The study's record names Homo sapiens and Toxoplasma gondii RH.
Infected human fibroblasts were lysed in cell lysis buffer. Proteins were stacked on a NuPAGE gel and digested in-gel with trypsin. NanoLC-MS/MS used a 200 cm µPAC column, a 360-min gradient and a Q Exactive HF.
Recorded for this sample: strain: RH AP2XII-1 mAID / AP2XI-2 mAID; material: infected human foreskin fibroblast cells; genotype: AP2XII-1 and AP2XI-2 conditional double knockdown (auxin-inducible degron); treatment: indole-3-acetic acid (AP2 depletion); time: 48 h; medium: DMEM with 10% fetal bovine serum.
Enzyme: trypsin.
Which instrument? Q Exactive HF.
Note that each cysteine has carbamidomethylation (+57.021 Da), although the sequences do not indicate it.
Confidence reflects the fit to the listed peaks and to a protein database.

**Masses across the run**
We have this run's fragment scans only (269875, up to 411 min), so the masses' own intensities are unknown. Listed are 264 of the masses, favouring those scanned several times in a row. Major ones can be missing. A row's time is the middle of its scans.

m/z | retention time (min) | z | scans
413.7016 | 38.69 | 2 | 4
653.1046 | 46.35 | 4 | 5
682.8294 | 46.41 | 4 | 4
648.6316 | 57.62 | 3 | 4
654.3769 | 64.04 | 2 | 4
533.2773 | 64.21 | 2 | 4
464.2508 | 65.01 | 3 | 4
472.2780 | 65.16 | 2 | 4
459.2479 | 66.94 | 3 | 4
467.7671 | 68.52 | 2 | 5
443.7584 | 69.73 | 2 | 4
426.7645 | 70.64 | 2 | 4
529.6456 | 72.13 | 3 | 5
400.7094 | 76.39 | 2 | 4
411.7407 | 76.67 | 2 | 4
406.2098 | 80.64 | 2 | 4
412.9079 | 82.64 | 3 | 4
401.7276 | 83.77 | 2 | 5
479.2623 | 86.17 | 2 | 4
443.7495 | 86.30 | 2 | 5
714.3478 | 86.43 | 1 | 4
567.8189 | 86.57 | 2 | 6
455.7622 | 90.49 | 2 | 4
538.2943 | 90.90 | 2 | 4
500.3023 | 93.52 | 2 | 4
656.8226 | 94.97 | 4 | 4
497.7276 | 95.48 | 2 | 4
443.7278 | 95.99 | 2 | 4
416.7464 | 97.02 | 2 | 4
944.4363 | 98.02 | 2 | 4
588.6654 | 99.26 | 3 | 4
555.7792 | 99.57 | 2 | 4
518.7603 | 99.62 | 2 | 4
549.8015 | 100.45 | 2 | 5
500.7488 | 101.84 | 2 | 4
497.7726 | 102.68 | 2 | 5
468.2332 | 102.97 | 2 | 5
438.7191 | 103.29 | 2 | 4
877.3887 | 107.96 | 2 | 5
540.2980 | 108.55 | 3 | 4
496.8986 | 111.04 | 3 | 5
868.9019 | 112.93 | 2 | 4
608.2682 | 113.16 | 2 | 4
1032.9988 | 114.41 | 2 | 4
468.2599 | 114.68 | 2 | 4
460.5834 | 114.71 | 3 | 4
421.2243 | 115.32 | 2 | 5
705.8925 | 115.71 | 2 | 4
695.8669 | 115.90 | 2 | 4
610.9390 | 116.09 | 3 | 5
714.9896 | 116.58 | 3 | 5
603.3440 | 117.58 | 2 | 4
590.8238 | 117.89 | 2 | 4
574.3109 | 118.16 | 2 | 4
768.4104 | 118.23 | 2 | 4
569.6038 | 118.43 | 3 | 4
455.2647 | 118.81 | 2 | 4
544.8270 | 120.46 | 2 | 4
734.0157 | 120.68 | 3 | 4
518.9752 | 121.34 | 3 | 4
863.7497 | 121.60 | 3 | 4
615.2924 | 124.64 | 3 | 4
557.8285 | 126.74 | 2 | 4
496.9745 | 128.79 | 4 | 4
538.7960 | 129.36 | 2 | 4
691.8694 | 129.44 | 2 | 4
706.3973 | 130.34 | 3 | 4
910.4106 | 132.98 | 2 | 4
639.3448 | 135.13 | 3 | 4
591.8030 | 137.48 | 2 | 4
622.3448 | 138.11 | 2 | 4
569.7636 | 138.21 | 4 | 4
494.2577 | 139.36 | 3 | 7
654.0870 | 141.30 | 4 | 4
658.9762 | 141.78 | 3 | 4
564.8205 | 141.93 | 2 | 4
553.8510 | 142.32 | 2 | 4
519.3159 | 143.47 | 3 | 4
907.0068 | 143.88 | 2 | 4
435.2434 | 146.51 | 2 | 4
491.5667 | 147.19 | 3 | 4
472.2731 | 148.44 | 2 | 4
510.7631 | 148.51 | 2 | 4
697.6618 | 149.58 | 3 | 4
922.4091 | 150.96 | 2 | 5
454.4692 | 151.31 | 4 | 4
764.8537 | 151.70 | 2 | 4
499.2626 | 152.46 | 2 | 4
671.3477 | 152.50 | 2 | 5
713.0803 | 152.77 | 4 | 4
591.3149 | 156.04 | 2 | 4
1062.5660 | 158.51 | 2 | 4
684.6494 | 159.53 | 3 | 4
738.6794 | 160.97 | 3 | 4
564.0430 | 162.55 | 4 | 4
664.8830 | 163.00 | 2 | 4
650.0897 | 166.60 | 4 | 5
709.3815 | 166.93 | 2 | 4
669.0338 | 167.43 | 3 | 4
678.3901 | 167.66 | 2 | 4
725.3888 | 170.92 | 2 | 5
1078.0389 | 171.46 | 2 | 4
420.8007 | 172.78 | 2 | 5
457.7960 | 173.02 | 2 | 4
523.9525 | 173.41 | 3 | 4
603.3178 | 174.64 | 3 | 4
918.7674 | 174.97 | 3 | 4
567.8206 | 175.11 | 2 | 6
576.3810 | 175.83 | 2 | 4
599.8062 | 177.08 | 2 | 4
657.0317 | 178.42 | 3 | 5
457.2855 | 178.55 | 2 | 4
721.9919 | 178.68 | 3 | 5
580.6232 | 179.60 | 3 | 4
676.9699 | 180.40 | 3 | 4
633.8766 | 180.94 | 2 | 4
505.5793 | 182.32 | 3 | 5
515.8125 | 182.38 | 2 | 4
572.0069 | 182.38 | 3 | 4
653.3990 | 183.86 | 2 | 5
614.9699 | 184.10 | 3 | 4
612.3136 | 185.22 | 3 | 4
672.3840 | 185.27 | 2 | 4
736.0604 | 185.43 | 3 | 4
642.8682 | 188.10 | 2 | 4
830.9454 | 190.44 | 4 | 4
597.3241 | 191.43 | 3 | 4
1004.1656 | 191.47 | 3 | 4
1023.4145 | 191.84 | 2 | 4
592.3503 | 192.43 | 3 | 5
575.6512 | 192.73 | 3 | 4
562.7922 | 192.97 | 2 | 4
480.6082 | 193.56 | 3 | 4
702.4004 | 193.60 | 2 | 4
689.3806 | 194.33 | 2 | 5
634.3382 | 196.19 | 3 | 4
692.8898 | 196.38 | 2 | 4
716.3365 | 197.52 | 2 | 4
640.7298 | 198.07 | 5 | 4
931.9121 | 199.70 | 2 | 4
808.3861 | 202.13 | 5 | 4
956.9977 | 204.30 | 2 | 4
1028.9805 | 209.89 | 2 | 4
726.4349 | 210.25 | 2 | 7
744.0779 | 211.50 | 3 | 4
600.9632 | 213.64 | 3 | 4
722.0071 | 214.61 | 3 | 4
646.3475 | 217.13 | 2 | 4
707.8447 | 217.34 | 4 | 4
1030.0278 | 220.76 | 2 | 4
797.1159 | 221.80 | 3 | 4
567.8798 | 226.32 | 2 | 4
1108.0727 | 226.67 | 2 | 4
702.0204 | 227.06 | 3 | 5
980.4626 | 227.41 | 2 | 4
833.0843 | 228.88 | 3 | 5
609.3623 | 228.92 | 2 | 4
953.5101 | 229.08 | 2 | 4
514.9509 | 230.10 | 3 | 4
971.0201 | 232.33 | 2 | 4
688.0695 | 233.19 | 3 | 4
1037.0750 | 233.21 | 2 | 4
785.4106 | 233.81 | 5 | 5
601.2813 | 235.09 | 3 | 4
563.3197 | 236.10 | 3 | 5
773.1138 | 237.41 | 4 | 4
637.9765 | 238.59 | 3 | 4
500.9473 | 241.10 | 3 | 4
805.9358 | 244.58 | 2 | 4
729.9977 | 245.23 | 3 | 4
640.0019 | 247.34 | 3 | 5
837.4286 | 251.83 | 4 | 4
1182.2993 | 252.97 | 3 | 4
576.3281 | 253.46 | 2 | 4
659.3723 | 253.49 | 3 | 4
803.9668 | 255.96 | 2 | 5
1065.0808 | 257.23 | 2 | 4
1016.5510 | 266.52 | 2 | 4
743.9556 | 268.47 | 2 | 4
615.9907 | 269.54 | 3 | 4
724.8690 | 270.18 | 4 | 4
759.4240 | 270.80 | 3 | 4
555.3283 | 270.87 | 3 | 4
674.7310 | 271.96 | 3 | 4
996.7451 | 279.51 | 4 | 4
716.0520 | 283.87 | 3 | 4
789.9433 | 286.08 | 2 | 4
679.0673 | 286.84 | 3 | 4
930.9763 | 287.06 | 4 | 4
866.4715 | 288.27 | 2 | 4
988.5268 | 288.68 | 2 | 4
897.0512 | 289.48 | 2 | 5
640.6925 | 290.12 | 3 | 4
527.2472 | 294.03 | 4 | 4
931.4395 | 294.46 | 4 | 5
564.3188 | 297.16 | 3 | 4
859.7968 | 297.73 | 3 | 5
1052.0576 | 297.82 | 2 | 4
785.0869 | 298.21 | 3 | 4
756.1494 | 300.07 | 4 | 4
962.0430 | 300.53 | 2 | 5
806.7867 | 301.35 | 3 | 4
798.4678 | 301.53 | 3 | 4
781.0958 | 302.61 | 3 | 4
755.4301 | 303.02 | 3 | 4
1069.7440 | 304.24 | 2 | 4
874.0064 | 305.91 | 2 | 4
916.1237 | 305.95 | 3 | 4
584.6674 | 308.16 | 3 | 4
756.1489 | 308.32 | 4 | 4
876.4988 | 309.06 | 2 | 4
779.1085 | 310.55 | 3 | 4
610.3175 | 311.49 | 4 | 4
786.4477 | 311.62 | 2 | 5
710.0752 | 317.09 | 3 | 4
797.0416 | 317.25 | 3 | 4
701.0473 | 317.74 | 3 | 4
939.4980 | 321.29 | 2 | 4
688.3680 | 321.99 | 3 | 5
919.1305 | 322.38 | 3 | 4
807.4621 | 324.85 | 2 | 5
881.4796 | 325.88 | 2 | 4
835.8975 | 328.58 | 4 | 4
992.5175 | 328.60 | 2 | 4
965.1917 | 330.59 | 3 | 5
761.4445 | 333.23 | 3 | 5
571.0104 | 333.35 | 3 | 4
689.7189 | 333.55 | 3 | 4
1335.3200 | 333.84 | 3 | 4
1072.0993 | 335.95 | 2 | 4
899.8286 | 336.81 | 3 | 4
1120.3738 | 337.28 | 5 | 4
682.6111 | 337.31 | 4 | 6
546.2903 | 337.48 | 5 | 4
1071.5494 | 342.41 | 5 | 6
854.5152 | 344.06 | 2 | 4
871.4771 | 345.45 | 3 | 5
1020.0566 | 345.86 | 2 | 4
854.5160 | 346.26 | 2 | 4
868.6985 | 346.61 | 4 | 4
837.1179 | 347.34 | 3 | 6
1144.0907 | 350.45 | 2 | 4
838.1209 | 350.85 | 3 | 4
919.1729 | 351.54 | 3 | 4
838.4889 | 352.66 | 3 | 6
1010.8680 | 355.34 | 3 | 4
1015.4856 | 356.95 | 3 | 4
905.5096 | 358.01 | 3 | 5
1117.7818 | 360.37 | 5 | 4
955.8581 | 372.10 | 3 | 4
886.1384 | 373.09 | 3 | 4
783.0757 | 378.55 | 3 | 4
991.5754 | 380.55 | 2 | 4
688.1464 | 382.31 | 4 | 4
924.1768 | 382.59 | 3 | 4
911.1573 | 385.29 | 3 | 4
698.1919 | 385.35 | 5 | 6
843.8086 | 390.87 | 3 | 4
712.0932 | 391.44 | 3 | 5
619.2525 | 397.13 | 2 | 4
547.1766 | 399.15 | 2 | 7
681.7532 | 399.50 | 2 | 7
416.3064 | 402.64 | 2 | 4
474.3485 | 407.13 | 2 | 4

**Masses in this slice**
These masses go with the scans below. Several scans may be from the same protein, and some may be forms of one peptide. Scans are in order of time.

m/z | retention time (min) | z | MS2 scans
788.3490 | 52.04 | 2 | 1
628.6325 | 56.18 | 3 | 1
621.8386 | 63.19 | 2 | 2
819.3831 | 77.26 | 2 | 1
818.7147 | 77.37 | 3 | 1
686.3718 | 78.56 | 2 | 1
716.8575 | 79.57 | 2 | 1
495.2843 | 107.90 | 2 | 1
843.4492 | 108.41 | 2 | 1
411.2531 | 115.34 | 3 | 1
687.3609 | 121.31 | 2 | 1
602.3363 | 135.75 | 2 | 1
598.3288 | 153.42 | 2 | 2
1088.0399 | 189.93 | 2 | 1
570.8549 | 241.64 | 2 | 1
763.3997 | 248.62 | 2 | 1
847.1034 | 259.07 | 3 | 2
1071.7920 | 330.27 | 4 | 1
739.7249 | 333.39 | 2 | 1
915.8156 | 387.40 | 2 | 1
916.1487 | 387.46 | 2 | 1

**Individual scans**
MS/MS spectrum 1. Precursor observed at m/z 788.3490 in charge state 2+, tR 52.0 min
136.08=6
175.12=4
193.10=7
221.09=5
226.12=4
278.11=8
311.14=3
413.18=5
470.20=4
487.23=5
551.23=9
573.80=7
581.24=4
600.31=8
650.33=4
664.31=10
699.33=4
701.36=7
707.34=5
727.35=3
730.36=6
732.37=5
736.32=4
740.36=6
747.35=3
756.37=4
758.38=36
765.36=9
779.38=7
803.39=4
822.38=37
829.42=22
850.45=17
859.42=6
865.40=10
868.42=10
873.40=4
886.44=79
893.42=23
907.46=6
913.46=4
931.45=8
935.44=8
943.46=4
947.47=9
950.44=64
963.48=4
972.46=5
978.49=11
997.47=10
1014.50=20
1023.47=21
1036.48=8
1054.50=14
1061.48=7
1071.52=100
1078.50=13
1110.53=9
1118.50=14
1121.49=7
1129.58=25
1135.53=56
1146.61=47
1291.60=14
Peak labels: 175.12 -> y1 +R; 551.23 -> y4 +NM[+15.9949]D; 664.31 -> y5 +L; 765.36 -> y6 +T; 822.38 -> y7 +G; 893.42 -> y8 +A; 950.44 -> y9 +G; 1078.50 -> y10 +Q; 1135.53 -> y11 +G; 221.09 -> b2 +GY; 278.11 -> b3 +G; 487.23 -> y4-CH4SO; 600.31 -> y5-CH4SO; 701.36 -> y6-CH4SO; 747.35 -> y6-H2O; 758.38 -> y7-CH4SO; 829.42 -> y8-CH4SO; 886.44 -> y9-CH4SO; 1014.50 -> y10-CH4SO; 1061.48 -> y10-NH3; 1071.52 -> y11-CH4SO; 1118.50 -> y11-NH3; 1291.60 -> y13-CH4SO; 193.10 -> a2; 136.08 -> Y immonium
Assignment: GYGYGQGAGTLNM[+15.9949]DR [99%]

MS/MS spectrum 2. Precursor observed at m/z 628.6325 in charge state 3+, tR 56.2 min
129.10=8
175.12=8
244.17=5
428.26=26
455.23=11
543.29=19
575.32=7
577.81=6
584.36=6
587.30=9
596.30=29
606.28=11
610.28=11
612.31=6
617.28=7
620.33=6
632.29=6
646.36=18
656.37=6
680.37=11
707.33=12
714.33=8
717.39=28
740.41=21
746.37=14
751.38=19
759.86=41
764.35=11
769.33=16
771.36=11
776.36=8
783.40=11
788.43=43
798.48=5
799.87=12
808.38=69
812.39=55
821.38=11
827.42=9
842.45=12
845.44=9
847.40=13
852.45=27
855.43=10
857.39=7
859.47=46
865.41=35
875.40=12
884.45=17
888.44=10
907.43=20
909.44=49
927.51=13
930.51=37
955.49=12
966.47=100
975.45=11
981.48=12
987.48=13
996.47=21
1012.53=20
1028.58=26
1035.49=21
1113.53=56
Peak labels: 175.12 -> y1 +R; 428.26 -> y4 +VGP; 543.29 -> y5 +D; 812.39 -> y8 +PGD; 909.44 -> y9 +P; 455.23 -> y9++; 966.47 -> y10 +G; 1113.53 -> y11 +F; 759.86 -> y15++; 808.38 -> y16++ +P; 865.41 -> y18++ +GG; 771.36 -> b9; 975.45 -> b11 +FG; 617.28 -> y12-NH3++; 799.87 -> y16-NH3++
Assignment: GPGGPPGNHFGPPGDDVGPR [99%]

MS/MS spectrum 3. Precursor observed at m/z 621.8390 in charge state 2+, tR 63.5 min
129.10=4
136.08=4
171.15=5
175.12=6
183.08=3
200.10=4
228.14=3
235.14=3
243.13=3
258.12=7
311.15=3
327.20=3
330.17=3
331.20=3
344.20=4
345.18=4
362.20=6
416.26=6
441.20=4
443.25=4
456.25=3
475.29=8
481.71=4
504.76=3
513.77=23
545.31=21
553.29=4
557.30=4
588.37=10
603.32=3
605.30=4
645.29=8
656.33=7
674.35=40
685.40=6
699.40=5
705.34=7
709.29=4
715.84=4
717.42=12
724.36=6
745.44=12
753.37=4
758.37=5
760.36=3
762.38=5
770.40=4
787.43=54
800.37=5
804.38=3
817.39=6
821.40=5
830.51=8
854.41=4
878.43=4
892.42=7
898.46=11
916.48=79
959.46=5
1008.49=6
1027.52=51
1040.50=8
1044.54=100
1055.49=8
Peak labels: 175.12 -> y1 +R; 416.26 -> y3 +LQ; 545.31 -> y4 +E; 674.35 -> y5 +E; 787.43 -> y6 +I; 916.48 -> y7 +E; 1044.54 -> y8 +Q; 327.20 -> b3 +VVQ; 456.25 -> b4 +E; 656.33 -> y5-H2O; 770.40 -> y6-NH3; 898.46 -> y7-H2O; 1027.52 -> y8-NH3; 513.77 -> y8-H2O++; 171.15 -> a2; 228.14 -> int VQ; 243.13 -> int EI
Assignment: VVQEIEELQR [99%]

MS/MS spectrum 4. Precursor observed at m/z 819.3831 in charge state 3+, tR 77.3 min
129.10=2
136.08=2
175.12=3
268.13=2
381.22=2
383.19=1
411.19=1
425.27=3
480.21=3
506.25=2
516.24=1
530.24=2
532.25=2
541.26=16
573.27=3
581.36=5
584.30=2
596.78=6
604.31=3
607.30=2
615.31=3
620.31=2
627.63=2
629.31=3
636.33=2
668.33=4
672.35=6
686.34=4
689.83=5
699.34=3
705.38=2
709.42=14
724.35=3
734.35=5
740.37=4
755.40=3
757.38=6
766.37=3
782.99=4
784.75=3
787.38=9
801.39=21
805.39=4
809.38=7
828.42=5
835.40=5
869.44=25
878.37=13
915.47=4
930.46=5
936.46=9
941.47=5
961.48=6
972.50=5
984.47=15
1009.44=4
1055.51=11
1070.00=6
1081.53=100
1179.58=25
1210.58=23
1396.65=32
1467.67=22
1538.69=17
Peak labels: 175.12 -> y1 +R; 425.27 -> y3 +HL; 581.36 -> y5 +GV; 709.42 -> y7 +GA; 869.44 -> y8 +C; 984.47 -> y9 +D; 1081.53 -> y10 +P; 541.26 -> y10++; 1210.58 -> y11 +E; 1396.65 -> y13 +GE; 1467.67 -> y14 +A; 734.35 -> y14++; 1538.69 -> y15 +A; 805.39 -> y16++ +A; 516.24 -> b5; 629.31 -> b6 +L; 532.25 -> y10-H2O++; 596.78 -> y11-H2O++; 689.83 -> y13-H2O++; 411.19 -> b4-H2O
Assignment: ETPTSLSEAAAGEEPDCGAGVHLR isolated at M+2 [99%]

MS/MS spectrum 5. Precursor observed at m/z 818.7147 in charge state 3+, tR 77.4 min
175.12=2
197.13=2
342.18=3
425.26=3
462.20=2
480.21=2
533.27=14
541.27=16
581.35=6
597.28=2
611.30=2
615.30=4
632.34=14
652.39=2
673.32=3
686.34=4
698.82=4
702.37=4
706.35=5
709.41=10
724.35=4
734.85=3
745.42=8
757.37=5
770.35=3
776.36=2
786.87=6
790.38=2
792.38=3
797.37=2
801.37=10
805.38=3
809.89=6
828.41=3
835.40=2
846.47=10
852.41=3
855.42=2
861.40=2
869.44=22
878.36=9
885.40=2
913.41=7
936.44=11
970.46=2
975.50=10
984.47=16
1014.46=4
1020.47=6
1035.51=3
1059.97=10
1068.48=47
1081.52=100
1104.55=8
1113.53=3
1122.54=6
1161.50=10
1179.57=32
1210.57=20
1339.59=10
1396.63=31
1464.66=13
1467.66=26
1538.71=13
Peak labels: 175.12 -> y1 +R; 425.26 -> y3 +HL; 581.35 -> y5 +GV; 652.39 -> y6 +A; 709.41 -> y7 +G; 869.44 -> y8 +C; 984.47 -> y9 +D; 1081.52 -> y10 +P; 541.27 -> y10++; 1210.57 -> y11 +E; 1339.59 -> y12 +E; 1396.63 -> y13 +G; 698.82 -> y13++; 1467.66 -> y14 +A; 1538.71 -> y15 +A; 805.38 -> y16++ +A; 913.41 -> y18++ +SE; 852.41 -> y8-NH3; 611.30 -> b6-H2O; 615.30 -> int PTSLSE
Assignment: ETPTSLSEAAAGEEPDCGAGVHLR [99%]

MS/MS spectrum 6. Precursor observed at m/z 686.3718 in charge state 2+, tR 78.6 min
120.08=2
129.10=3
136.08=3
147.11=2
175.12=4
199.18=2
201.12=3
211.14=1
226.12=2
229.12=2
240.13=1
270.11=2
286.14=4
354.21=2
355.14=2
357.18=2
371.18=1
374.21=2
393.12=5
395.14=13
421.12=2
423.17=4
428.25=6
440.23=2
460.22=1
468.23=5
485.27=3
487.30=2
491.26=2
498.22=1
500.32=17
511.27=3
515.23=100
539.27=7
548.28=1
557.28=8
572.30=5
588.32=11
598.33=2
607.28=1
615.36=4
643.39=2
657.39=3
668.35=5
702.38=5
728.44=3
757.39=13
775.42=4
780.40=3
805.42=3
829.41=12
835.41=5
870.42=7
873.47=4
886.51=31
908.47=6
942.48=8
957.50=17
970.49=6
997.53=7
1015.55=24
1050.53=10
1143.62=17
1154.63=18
Peak labels: 175.12 -> y1 +R; 374.21 -> y3 +AQ; 487.30 -> y4 +L; 615.36 -> y5 +Q; 728.44 -> y6 +L; 886.51 -> y8 +GT; 1015.55 -> y9 +E; 1143.62 -> y11 +GA; 572.30 -> y11++; 229.12 -> b2 +DL; 286.14 -> b3 +G; 357.18 -> b4 +A; 598.33 -> y5-NH3; 201.12 -> a2
Assignment: DLGAEGTLQLAQR [90%]

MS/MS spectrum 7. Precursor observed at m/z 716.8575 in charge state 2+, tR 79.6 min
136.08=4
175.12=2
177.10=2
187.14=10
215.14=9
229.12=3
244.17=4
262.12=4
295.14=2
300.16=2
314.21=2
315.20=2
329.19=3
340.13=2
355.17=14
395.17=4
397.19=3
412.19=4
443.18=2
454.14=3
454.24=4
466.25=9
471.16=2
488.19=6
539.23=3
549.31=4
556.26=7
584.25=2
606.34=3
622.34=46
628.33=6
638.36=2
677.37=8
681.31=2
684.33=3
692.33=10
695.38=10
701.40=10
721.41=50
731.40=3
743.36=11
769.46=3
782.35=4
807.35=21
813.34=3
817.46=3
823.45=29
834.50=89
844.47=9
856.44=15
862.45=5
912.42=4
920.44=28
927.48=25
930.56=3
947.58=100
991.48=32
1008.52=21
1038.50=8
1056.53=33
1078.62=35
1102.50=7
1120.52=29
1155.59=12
Peak labels: 355.17 -> y3 +HAQ; 454.24 -> y4 +V; 638.36 -> y6 +AL; 695.38 -> y7 +G; 823.45 -> y9 +GA; 1008.52 -> y11 +GQ; 262.12 -> b3 +GFG; 991.48 -> y11-NH3; 177.10 -> a2; 136.08 -> Y immonium
Assignment: GFGYGQGAGALVHAQ [70%] / something unlisted [30%]
Apparently also in the isolation window: TLVEALDTM[+15.9949]EAPK [z=2] - 215.14 -> b2; 244.17 -> y2; 314.21 -> b3; 315.20 -> y3; 692.33 -> y6; 807.35 -> y7; 920.44 -> y8; 1120.52 -> y10

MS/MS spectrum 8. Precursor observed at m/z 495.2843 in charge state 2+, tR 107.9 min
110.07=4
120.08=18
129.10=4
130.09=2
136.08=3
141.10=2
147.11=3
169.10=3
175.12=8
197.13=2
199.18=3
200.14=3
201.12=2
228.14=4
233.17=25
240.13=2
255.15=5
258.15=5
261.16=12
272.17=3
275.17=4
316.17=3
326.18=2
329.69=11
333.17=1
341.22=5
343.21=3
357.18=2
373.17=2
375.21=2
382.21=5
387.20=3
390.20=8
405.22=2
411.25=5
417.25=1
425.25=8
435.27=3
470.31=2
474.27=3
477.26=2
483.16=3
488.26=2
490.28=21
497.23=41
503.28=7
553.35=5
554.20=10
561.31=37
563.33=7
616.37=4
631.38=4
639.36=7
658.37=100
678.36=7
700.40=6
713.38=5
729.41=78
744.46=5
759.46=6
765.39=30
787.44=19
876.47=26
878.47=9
Peak labels: 175.12 -> y1 +R; 272.17 -> y2 +P; 343.21 -> y3 +A; 490.28 -> y4 +F; 561.31 -> y5 +A; 658.37 -> y6 +P; 329.69 -> y6++; 729.41 -> y7 +A; 876.47 -> y8 +F; 261.16 -> b2 +LF; 255.15 -> y2-NH3; 326.18 -> y3-NH3; 233.17 -> a2; 141.10 -> int AP-CO; 169.10 -> int AP; 240.13 -> int APA; 316.17 -> int FAP; 387.20 -> int FAPA; 120.08 -> F immonium
Assignment: LFAPAFAPR [99%]

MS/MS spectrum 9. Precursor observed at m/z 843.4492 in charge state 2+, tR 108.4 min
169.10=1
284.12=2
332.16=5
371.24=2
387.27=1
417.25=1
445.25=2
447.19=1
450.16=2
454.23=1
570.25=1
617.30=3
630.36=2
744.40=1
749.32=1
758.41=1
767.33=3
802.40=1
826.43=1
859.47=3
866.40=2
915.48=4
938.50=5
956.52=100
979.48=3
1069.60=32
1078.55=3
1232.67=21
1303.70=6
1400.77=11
Peak labels: 387.27 -> y3 +VLR; 630.36 -> y5 +QD; 758.41 -> y6 +Q; 859.47 -> y7 +T; 956.52 -> y8 +P; 1069.60 -> y9 +L; 1232.67 -> y10 +Y; 1303.70 -> y11 +A; 1400.77 -> y12 +P; 454.23 -> b5; 617.30 -> b6 +Y; 938.50 -> y8-H2O; 169.10 -> int PA; 284.12 -> int ADP; 332.16 -> int PAY; 445.25 -> int PAYL; 447.19 -> int DPAY; 570.25 -> int PTQQD
Assignment: VADPAYLPTQQDVLR [99%]

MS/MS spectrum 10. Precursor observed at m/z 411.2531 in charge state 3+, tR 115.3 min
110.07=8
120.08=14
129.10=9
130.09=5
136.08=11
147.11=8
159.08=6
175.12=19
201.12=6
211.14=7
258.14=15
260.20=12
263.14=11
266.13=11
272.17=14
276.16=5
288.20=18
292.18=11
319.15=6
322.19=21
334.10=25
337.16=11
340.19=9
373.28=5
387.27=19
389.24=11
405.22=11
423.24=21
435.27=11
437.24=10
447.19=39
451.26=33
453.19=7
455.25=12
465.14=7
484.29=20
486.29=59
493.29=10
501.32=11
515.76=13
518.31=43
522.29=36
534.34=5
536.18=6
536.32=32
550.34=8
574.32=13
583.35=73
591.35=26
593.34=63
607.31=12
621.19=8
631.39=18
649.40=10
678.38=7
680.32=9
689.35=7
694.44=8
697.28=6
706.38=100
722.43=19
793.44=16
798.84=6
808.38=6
Peak labels: 147.11 -> y1 +K; 389.24 -> y3 +LE; 486.29 -> y4 +P; 583.35 -> y5 +P; 292.18 -> y5++; 322.19 -> b3 +IAH; 435.27 -> b4 +L; 536.32 -> b5 +T; 649.40 -> b6 +L; 129.10 -> y1-H2O; 130.09 -> y1-NH3; 258.14 -> y2-H2O; 518.31 -> b5-H2O; 631.39 -> b6-H2O; 340.19 -> int PLE; 437.24 -> int PPLE; 110.07 -> H immonium
Assignment: IAHLTLPPLEK [99%]

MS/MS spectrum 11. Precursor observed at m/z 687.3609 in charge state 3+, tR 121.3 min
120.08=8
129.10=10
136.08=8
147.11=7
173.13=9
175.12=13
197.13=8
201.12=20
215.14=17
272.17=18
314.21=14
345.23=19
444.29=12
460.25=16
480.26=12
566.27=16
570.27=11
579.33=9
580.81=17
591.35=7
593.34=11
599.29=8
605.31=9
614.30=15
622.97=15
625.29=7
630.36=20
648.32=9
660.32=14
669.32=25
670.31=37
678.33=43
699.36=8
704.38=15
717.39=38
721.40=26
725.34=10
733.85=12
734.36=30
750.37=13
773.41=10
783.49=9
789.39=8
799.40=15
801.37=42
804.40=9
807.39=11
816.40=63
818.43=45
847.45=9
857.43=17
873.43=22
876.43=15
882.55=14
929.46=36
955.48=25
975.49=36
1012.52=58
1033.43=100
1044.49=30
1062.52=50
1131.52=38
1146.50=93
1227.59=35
Peak labels: 175.12 -> y1 +R; 630.36 -> y6; 717.39 -> y7 +S; 818.43 -> y8 +T; 955.48 -> y9 +H; 1012.52 -> y10 +G; 1227.59 -> y13 +SGA; 614.30 -> y13++; 816.40 -> y16++ +FQE; 929.46 -> y18++ +LI; 201.12 -> b2 +SL; 314.21 -> b3 +L; 605.31 -> y13-H2O++; 670.31 -> y14-NH3++; 733.85 -> y15-H2O++; 734.36 -> y15-NH3++; 807.39 -> y16-H2O++; 173.13 -> a2; 120.08 -> F immonium
Assignment: SLLIFQESGAGHTSPTVASR isolated at M+2 [99%]

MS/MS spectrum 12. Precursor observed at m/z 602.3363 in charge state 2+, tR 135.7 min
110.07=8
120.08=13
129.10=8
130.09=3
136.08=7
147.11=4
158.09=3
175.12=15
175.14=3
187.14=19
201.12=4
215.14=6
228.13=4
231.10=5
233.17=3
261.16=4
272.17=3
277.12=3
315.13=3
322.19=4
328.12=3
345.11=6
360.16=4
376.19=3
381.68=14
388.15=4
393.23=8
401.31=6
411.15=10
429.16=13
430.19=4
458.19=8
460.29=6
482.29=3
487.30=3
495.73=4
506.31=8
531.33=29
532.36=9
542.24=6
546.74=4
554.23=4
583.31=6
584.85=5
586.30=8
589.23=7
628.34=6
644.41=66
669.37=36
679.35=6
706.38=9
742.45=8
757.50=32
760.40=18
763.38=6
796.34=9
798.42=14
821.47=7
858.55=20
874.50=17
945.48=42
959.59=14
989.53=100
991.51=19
Peak labels: 175.12 -> y1 +R; 460.29 -> y4 +TAL; 531.33 -> y5 +A; 644.41 -> y6 +L; 757.50 -> y7 +I; 858.55 -> y8 +T; 959.59 -> y9 +T; 158.09 -> y1-NH3; 328.12 -> b3-H2O; 429.16 -> b4-H2O; 542.24 -> b5-H2O
Assignment: DETTILATALR [99%]

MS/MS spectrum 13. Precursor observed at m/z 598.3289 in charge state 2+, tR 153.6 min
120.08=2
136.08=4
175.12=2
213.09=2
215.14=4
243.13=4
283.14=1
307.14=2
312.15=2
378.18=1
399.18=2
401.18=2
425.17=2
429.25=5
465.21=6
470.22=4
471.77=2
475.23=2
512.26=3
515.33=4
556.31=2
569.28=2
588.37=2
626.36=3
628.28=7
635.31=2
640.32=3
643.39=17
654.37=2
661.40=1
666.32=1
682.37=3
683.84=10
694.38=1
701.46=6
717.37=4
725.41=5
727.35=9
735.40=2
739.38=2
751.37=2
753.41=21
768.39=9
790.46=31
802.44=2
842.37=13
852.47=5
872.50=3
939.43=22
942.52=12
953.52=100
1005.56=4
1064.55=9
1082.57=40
Peak labels: 175.12 -> y1 +R; 515.33 -> y4 +NLI; 643.39 -> y5 +Q; 790.46 -> y6 +F; 953.52 -> y7 +Y; 1082.57 -> y8 +E; 243.13 -> b2 +IE; 626.36 -> y5-NH3; 1064.55 -> y8-H2O; 215.14 -> a2; 120.08 -> F immonium; 136.08 -> Y immonium
Assignment: IEYFQNLIR [99%]

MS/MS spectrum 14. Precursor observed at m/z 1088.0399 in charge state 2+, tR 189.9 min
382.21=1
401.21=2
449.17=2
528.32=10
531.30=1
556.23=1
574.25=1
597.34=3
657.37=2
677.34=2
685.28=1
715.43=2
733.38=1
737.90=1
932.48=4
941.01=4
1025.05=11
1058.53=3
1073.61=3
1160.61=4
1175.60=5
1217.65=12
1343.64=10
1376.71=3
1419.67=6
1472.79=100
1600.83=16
Peak labels: 531.30 -> y4; 715.43 -> y6 +AL; 1073.61 -> y10; 1217.65 -> y12 +GS; 1472.79 -> y15 +PSA; 574.25 -> b7; 556.23 -> b7-H2O; 685.28 -> b8-H2O
Assignment: SSAAEGAEPSAGSSSALALWGIR [90%]

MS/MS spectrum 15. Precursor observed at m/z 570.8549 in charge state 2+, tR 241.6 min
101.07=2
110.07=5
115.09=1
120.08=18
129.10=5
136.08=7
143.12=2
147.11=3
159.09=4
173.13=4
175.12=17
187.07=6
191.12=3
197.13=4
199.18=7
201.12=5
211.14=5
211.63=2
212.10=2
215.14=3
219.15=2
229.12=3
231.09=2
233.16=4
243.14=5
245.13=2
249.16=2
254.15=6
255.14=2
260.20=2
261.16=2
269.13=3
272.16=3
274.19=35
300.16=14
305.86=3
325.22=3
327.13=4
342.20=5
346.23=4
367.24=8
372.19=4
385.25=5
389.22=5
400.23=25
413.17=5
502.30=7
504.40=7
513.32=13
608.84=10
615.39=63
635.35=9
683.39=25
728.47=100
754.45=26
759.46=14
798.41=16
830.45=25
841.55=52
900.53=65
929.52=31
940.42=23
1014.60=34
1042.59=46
Peak labels: 175.12 -> y1 +R; 274.19 -> y2 +V; 389.22 -> y3 +D; 502.30 -> y4 +L; 615.39 -> y5 +L; 728.47 -> y6 +I; 841.55 -> y7 +I; 187.07 -> b2 +EG; 300.16 -> b3 +L; 372.19 -> y3-NH3; 272.16 -> a3
Assignment: EGLIILLDVR [99%]

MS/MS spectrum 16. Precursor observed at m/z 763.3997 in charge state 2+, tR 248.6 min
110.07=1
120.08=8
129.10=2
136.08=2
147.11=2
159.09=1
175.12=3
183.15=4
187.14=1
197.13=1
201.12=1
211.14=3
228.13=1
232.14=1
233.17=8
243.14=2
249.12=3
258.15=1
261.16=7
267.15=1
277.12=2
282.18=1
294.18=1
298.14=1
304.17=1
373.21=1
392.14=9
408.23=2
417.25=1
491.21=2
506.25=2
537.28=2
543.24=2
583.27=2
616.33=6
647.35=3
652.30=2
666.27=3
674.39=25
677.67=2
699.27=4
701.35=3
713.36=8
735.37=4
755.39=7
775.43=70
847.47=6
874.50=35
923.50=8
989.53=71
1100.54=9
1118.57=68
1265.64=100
Peak labels: 175.12 -> y1 +R; 304.17 -> y2 +E; 417.25 -> y3 +L; 674.39 -> y6 +GSL; 775.43 -> y7 +T; 874.50 -> y8 +V; 989.53 -> y9 +D; 1118.57 -> y10 +E; 1265.64 -> y11 +F; 261.16 -> b2 +LF; 408.23 -> b3 +F; 652.30 -> b5 +ED; 233.17 -> a2; 201.12 -> int VT; 243.14 -> int LE; 249.12 -> int FE-CO; 258.15 -> int VTG; 277.12 -> int FE; 392.14 -> int FED; 120.08 -> F immonium
Assignment: LFFEDVTGSLLER [99%]

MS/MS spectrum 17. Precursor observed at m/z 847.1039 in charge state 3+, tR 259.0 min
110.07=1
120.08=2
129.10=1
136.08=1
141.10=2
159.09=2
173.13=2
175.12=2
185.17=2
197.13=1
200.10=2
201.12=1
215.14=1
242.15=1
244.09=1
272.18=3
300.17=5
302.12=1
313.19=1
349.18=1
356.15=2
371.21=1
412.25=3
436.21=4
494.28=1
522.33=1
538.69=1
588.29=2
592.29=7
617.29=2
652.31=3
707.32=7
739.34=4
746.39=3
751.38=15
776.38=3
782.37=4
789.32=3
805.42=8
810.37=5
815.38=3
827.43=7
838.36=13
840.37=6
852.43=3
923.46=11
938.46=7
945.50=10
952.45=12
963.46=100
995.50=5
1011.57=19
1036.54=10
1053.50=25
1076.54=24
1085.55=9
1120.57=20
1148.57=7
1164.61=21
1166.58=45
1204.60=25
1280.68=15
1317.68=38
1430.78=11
Peak labels: 175.12 -> y1 +R; 751.38 -> y6; 963.46 -> y8 +PD; 1076.54 -> y9 +I; 1204.60 -> y10 +Q; 1317.68 -> y11 +L; 1430.78 -> y12 +L; 1120.57 -> y21++; 300.17 -> b2 +LW; 371.21 -> b3 +A; 272.18 -> a2; 242.15 -> int LQ; 110.07 -> H immonium; 120.08 -> F immonium; 159.09 -> W immonium
Assignment: LWASSEGAIGHLLQIPDEQTFAR [90%]

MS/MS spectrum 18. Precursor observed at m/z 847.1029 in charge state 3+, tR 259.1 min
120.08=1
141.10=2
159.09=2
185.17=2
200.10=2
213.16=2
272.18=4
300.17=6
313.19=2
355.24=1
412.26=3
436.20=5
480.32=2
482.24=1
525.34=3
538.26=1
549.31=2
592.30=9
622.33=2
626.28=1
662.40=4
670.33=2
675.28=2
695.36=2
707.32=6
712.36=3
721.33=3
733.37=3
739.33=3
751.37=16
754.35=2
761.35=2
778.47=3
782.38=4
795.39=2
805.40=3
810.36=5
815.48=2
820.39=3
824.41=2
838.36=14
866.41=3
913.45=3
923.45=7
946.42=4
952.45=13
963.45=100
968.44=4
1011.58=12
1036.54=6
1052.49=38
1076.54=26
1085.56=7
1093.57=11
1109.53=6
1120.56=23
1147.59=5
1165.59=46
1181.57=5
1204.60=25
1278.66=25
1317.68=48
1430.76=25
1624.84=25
The same precursor as scan 17 and at about the same time. The peaks in common include scan 17's b2, y6, y8, y9, y10, y11, y12 and y21++.
Peak labels: 622.33 -> y5; 751.37 -> y6 +E; 866.41 -> y7 +D; 963.45 -> y8 +P; 482.24 -> y8++; 1076.54 -> y9 +I; 1204.60 -> y10 +Q; 1317.68 -> y11 +L; 1430.76 -> y12 +L; 1624.84 -> y14 +GH; 1120.56 -> y21++; 300.17 -> b2 +LW; 1109.53 -> b11; 1147.59 -> b21++; 733.37 -> y6-H2O; 946.42 -> y8-NH3; 272.18 -> a2; 355.24 -> int LLQ; 120.08 -> F immonium; 159.09 -> W immonium
Assignment: LWASSEGAIGHLLQIPDEQTFAR [99%]

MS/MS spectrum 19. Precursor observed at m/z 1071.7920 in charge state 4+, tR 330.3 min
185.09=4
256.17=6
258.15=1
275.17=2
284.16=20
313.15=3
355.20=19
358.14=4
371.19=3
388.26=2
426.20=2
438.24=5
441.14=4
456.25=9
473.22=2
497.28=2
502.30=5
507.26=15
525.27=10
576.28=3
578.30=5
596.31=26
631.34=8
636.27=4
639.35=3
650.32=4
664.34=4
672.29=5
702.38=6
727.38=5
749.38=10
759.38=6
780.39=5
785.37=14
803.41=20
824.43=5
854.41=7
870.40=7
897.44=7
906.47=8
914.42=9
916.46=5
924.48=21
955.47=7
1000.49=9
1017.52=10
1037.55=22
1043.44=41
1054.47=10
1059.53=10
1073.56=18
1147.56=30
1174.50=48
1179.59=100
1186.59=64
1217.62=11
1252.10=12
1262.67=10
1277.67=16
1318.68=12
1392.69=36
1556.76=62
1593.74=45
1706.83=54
Peak labels: nothing assigned
Assignment: not identified

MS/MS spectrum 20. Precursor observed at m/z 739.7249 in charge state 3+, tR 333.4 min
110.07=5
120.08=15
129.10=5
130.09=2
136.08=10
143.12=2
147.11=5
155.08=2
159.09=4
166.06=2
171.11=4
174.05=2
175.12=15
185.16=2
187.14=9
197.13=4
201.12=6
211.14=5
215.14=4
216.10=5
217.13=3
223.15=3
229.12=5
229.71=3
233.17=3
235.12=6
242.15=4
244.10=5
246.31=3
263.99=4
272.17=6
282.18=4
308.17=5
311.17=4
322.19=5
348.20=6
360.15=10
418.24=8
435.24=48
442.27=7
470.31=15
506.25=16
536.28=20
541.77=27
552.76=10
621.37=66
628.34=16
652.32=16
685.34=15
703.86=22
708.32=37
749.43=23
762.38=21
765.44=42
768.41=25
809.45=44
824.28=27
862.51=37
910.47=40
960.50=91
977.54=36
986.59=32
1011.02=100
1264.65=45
Peak labels: 175.12 -> y1 +R; 322.19 -> y2 +F; 621.37 -> y5 +SVI; 749.43 -> y6 +Q; 862.51 -> y7 +L; 703.86 -> y11++; 960.50 -> y16++; 1011.02 -> y17++ +T; 197.13 -> b2 +VP; 418.24 -> y3-NH3; 120.08 -> F immonium; 136.08 -> Y immonium
Assignment: VPTTGIIEYPFDLQSVIFR with a sodium ion in place of a proton (+21.982 Da) (unlocalised) [40%] / PVKPRTGGTGPASGGASSSHRPR [20%] / something unlisted [40%]

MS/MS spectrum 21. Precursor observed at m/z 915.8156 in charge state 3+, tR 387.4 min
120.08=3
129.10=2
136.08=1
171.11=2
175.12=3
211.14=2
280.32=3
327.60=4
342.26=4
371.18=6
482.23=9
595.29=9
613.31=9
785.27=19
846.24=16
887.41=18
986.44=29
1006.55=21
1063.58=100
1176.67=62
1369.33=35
Peak labels: 175.12 -> y1 +R; 1006.55 -> y8; 1063.58 -> y9 +G; 1176.67 -> y10 +L; 986.44 -> b11; 171.11 -> int GL; 371.18 -> int PCL; 136.08 -> Y immonium
Assignment: VSEGGDAEGLAPCLLVLGAEEILYLR isolated at M+1 [60%] / something unlisted [40%]

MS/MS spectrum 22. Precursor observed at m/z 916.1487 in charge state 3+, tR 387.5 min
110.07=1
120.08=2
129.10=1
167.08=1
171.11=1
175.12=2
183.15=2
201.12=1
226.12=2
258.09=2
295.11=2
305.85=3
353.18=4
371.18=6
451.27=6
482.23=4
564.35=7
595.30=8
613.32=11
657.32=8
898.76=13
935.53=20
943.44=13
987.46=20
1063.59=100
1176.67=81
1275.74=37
Peak labels: 175.12 -> y1 +R; 451.27 -> y3 +YL; 564.35 -> y4 +L; 935.53 -> y7 +EEI; 1063.59 -> y9 +GA; 1176.67 -> y10 +L; 1275.74 -> y11 +V; 171.11 -> int GL; 258.09 -> int PC; 371.18 -> int PCL
Assignment: VSEGGDAEGLAPCLLVLGAEEILYLR isolated at M+2 [90%]

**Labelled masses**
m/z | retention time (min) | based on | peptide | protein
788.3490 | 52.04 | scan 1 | GYGYGQGAGTLNM[+15.9949]DR | CSRP2
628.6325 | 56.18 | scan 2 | GPGGPPGNHFGPPGDDVGPR | U1 small nuclear ribonucleoprotein, putative (B6KRC7)
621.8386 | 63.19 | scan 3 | VVQEIEELQR | CPSF A subunit region protein (A0A7J6KB96)
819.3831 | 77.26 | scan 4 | ETPTSLSEAAAGEEPDCGAGVHLR isolated at M+2 | CPSF A subunit region protein (A0A7J6KB96)
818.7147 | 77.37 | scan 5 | ETPTSLSEAAAGEEPDCGAGVHLR | CPSF A subunit region protein (A0A7J6KB96)
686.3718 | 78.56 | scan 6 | DLGAEGTLQLAQR | CPSF A subunit region protein (A0A7J6KB96)
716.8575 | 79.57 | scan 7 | GFGYGQGAGALVHAQ (uncertain) | CSRP2, if the peptide is right
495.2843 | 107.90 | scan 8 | LFAPAFAPR | CPSF A subunit region protein (A0A7J6KB96)
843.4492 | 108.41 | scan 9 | VADPAYLPTQQDVLR | GNAQ
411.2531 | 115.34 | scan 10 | IAHLTLPPLEK | CPSF A subunit region protein (A0A7J6KB96)
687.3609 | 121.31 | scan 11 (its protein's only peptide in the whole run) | SLLIFQESGAGHTSPTVASR isolated at M+2 | Uncharacterized protein (V4YWA1) (rests on one peptide)
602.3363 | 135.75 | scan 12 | DETTILATALR | CPSF A subunit region protein (A0A7J6KB96)
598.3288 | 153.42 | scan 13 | IEYFQNLIR | U1 small nuclear ribonucleoprotein, putative (B6KRC7)
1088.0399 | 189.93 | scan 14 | SSAAEGAEPSAGSSSALALWGIR | CPSF A subunit region protein (A0A7J6KB96)
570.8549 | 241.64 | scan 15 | EGLIILLDVR | CPSF A subunit region protein (A0A7J6KB96)
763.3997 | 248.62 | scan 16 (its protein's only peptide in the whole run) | LFFEDVTGSLLER | Uncharacterized protein (V4YWA1) (rests on one peptide)
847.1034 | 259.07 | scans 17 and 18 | LWASSEGAIGHLLQIPDEQTFAR | CPSF A subunit region protein (A0A7J6KB96)
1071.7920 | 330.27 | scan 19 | unknown | -
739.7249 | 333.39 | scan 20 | VPTTGIIEYPFDLQSVIFR with a sodium ion in place of a proton (+21.982 Da); the site is not settled (only a guess) | GNAQ, if the peptide is right
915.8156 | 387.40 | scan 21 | VSEGGDAEGLAPCLLVLGAEEILYLR isolated at M+1 (uncertain) | CPSF A subunit region protein (A0A7J6KB96), if the peptide is right
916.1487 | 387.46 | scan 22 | VSEGGDAEGLAPCLLVLGAEEILYLR isolated at M+2 | CPSF A subunit region protein (A0A7J6KB96)

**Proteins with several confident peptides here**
- Scans 2 and 13: 2 peptides of U1 small nuclear ribonucleoprotein, putative (BN1205_107850, B6KRC7, Toxoplasma gondii). These scans cover residues 35-43 and 185-204 of its 215 residues.
- Scans 3, 4, 5, 6, 8, 10, 12, 14, 15, 17, 18 and 22: 10 peptides of CPSF A subunit region protein (TGRH88_010400, A0A7J6KB96, Toxoplasma gondii). These scans cover residues 303-325, 427-435, 450-475, 715-727, 958-968, 1099-1122, 1599-1608, 1960-1982 and 2050-2070 of its 2072 residues. Scan 21 may belong here too.
- Scans 11 and 16: 2 peptides of Uncharacterized protein (BN1205_063750, V4YWA1, Toxoplasma gondii). These scans cover residues 399-411 and 445-464 of its 1356 residues.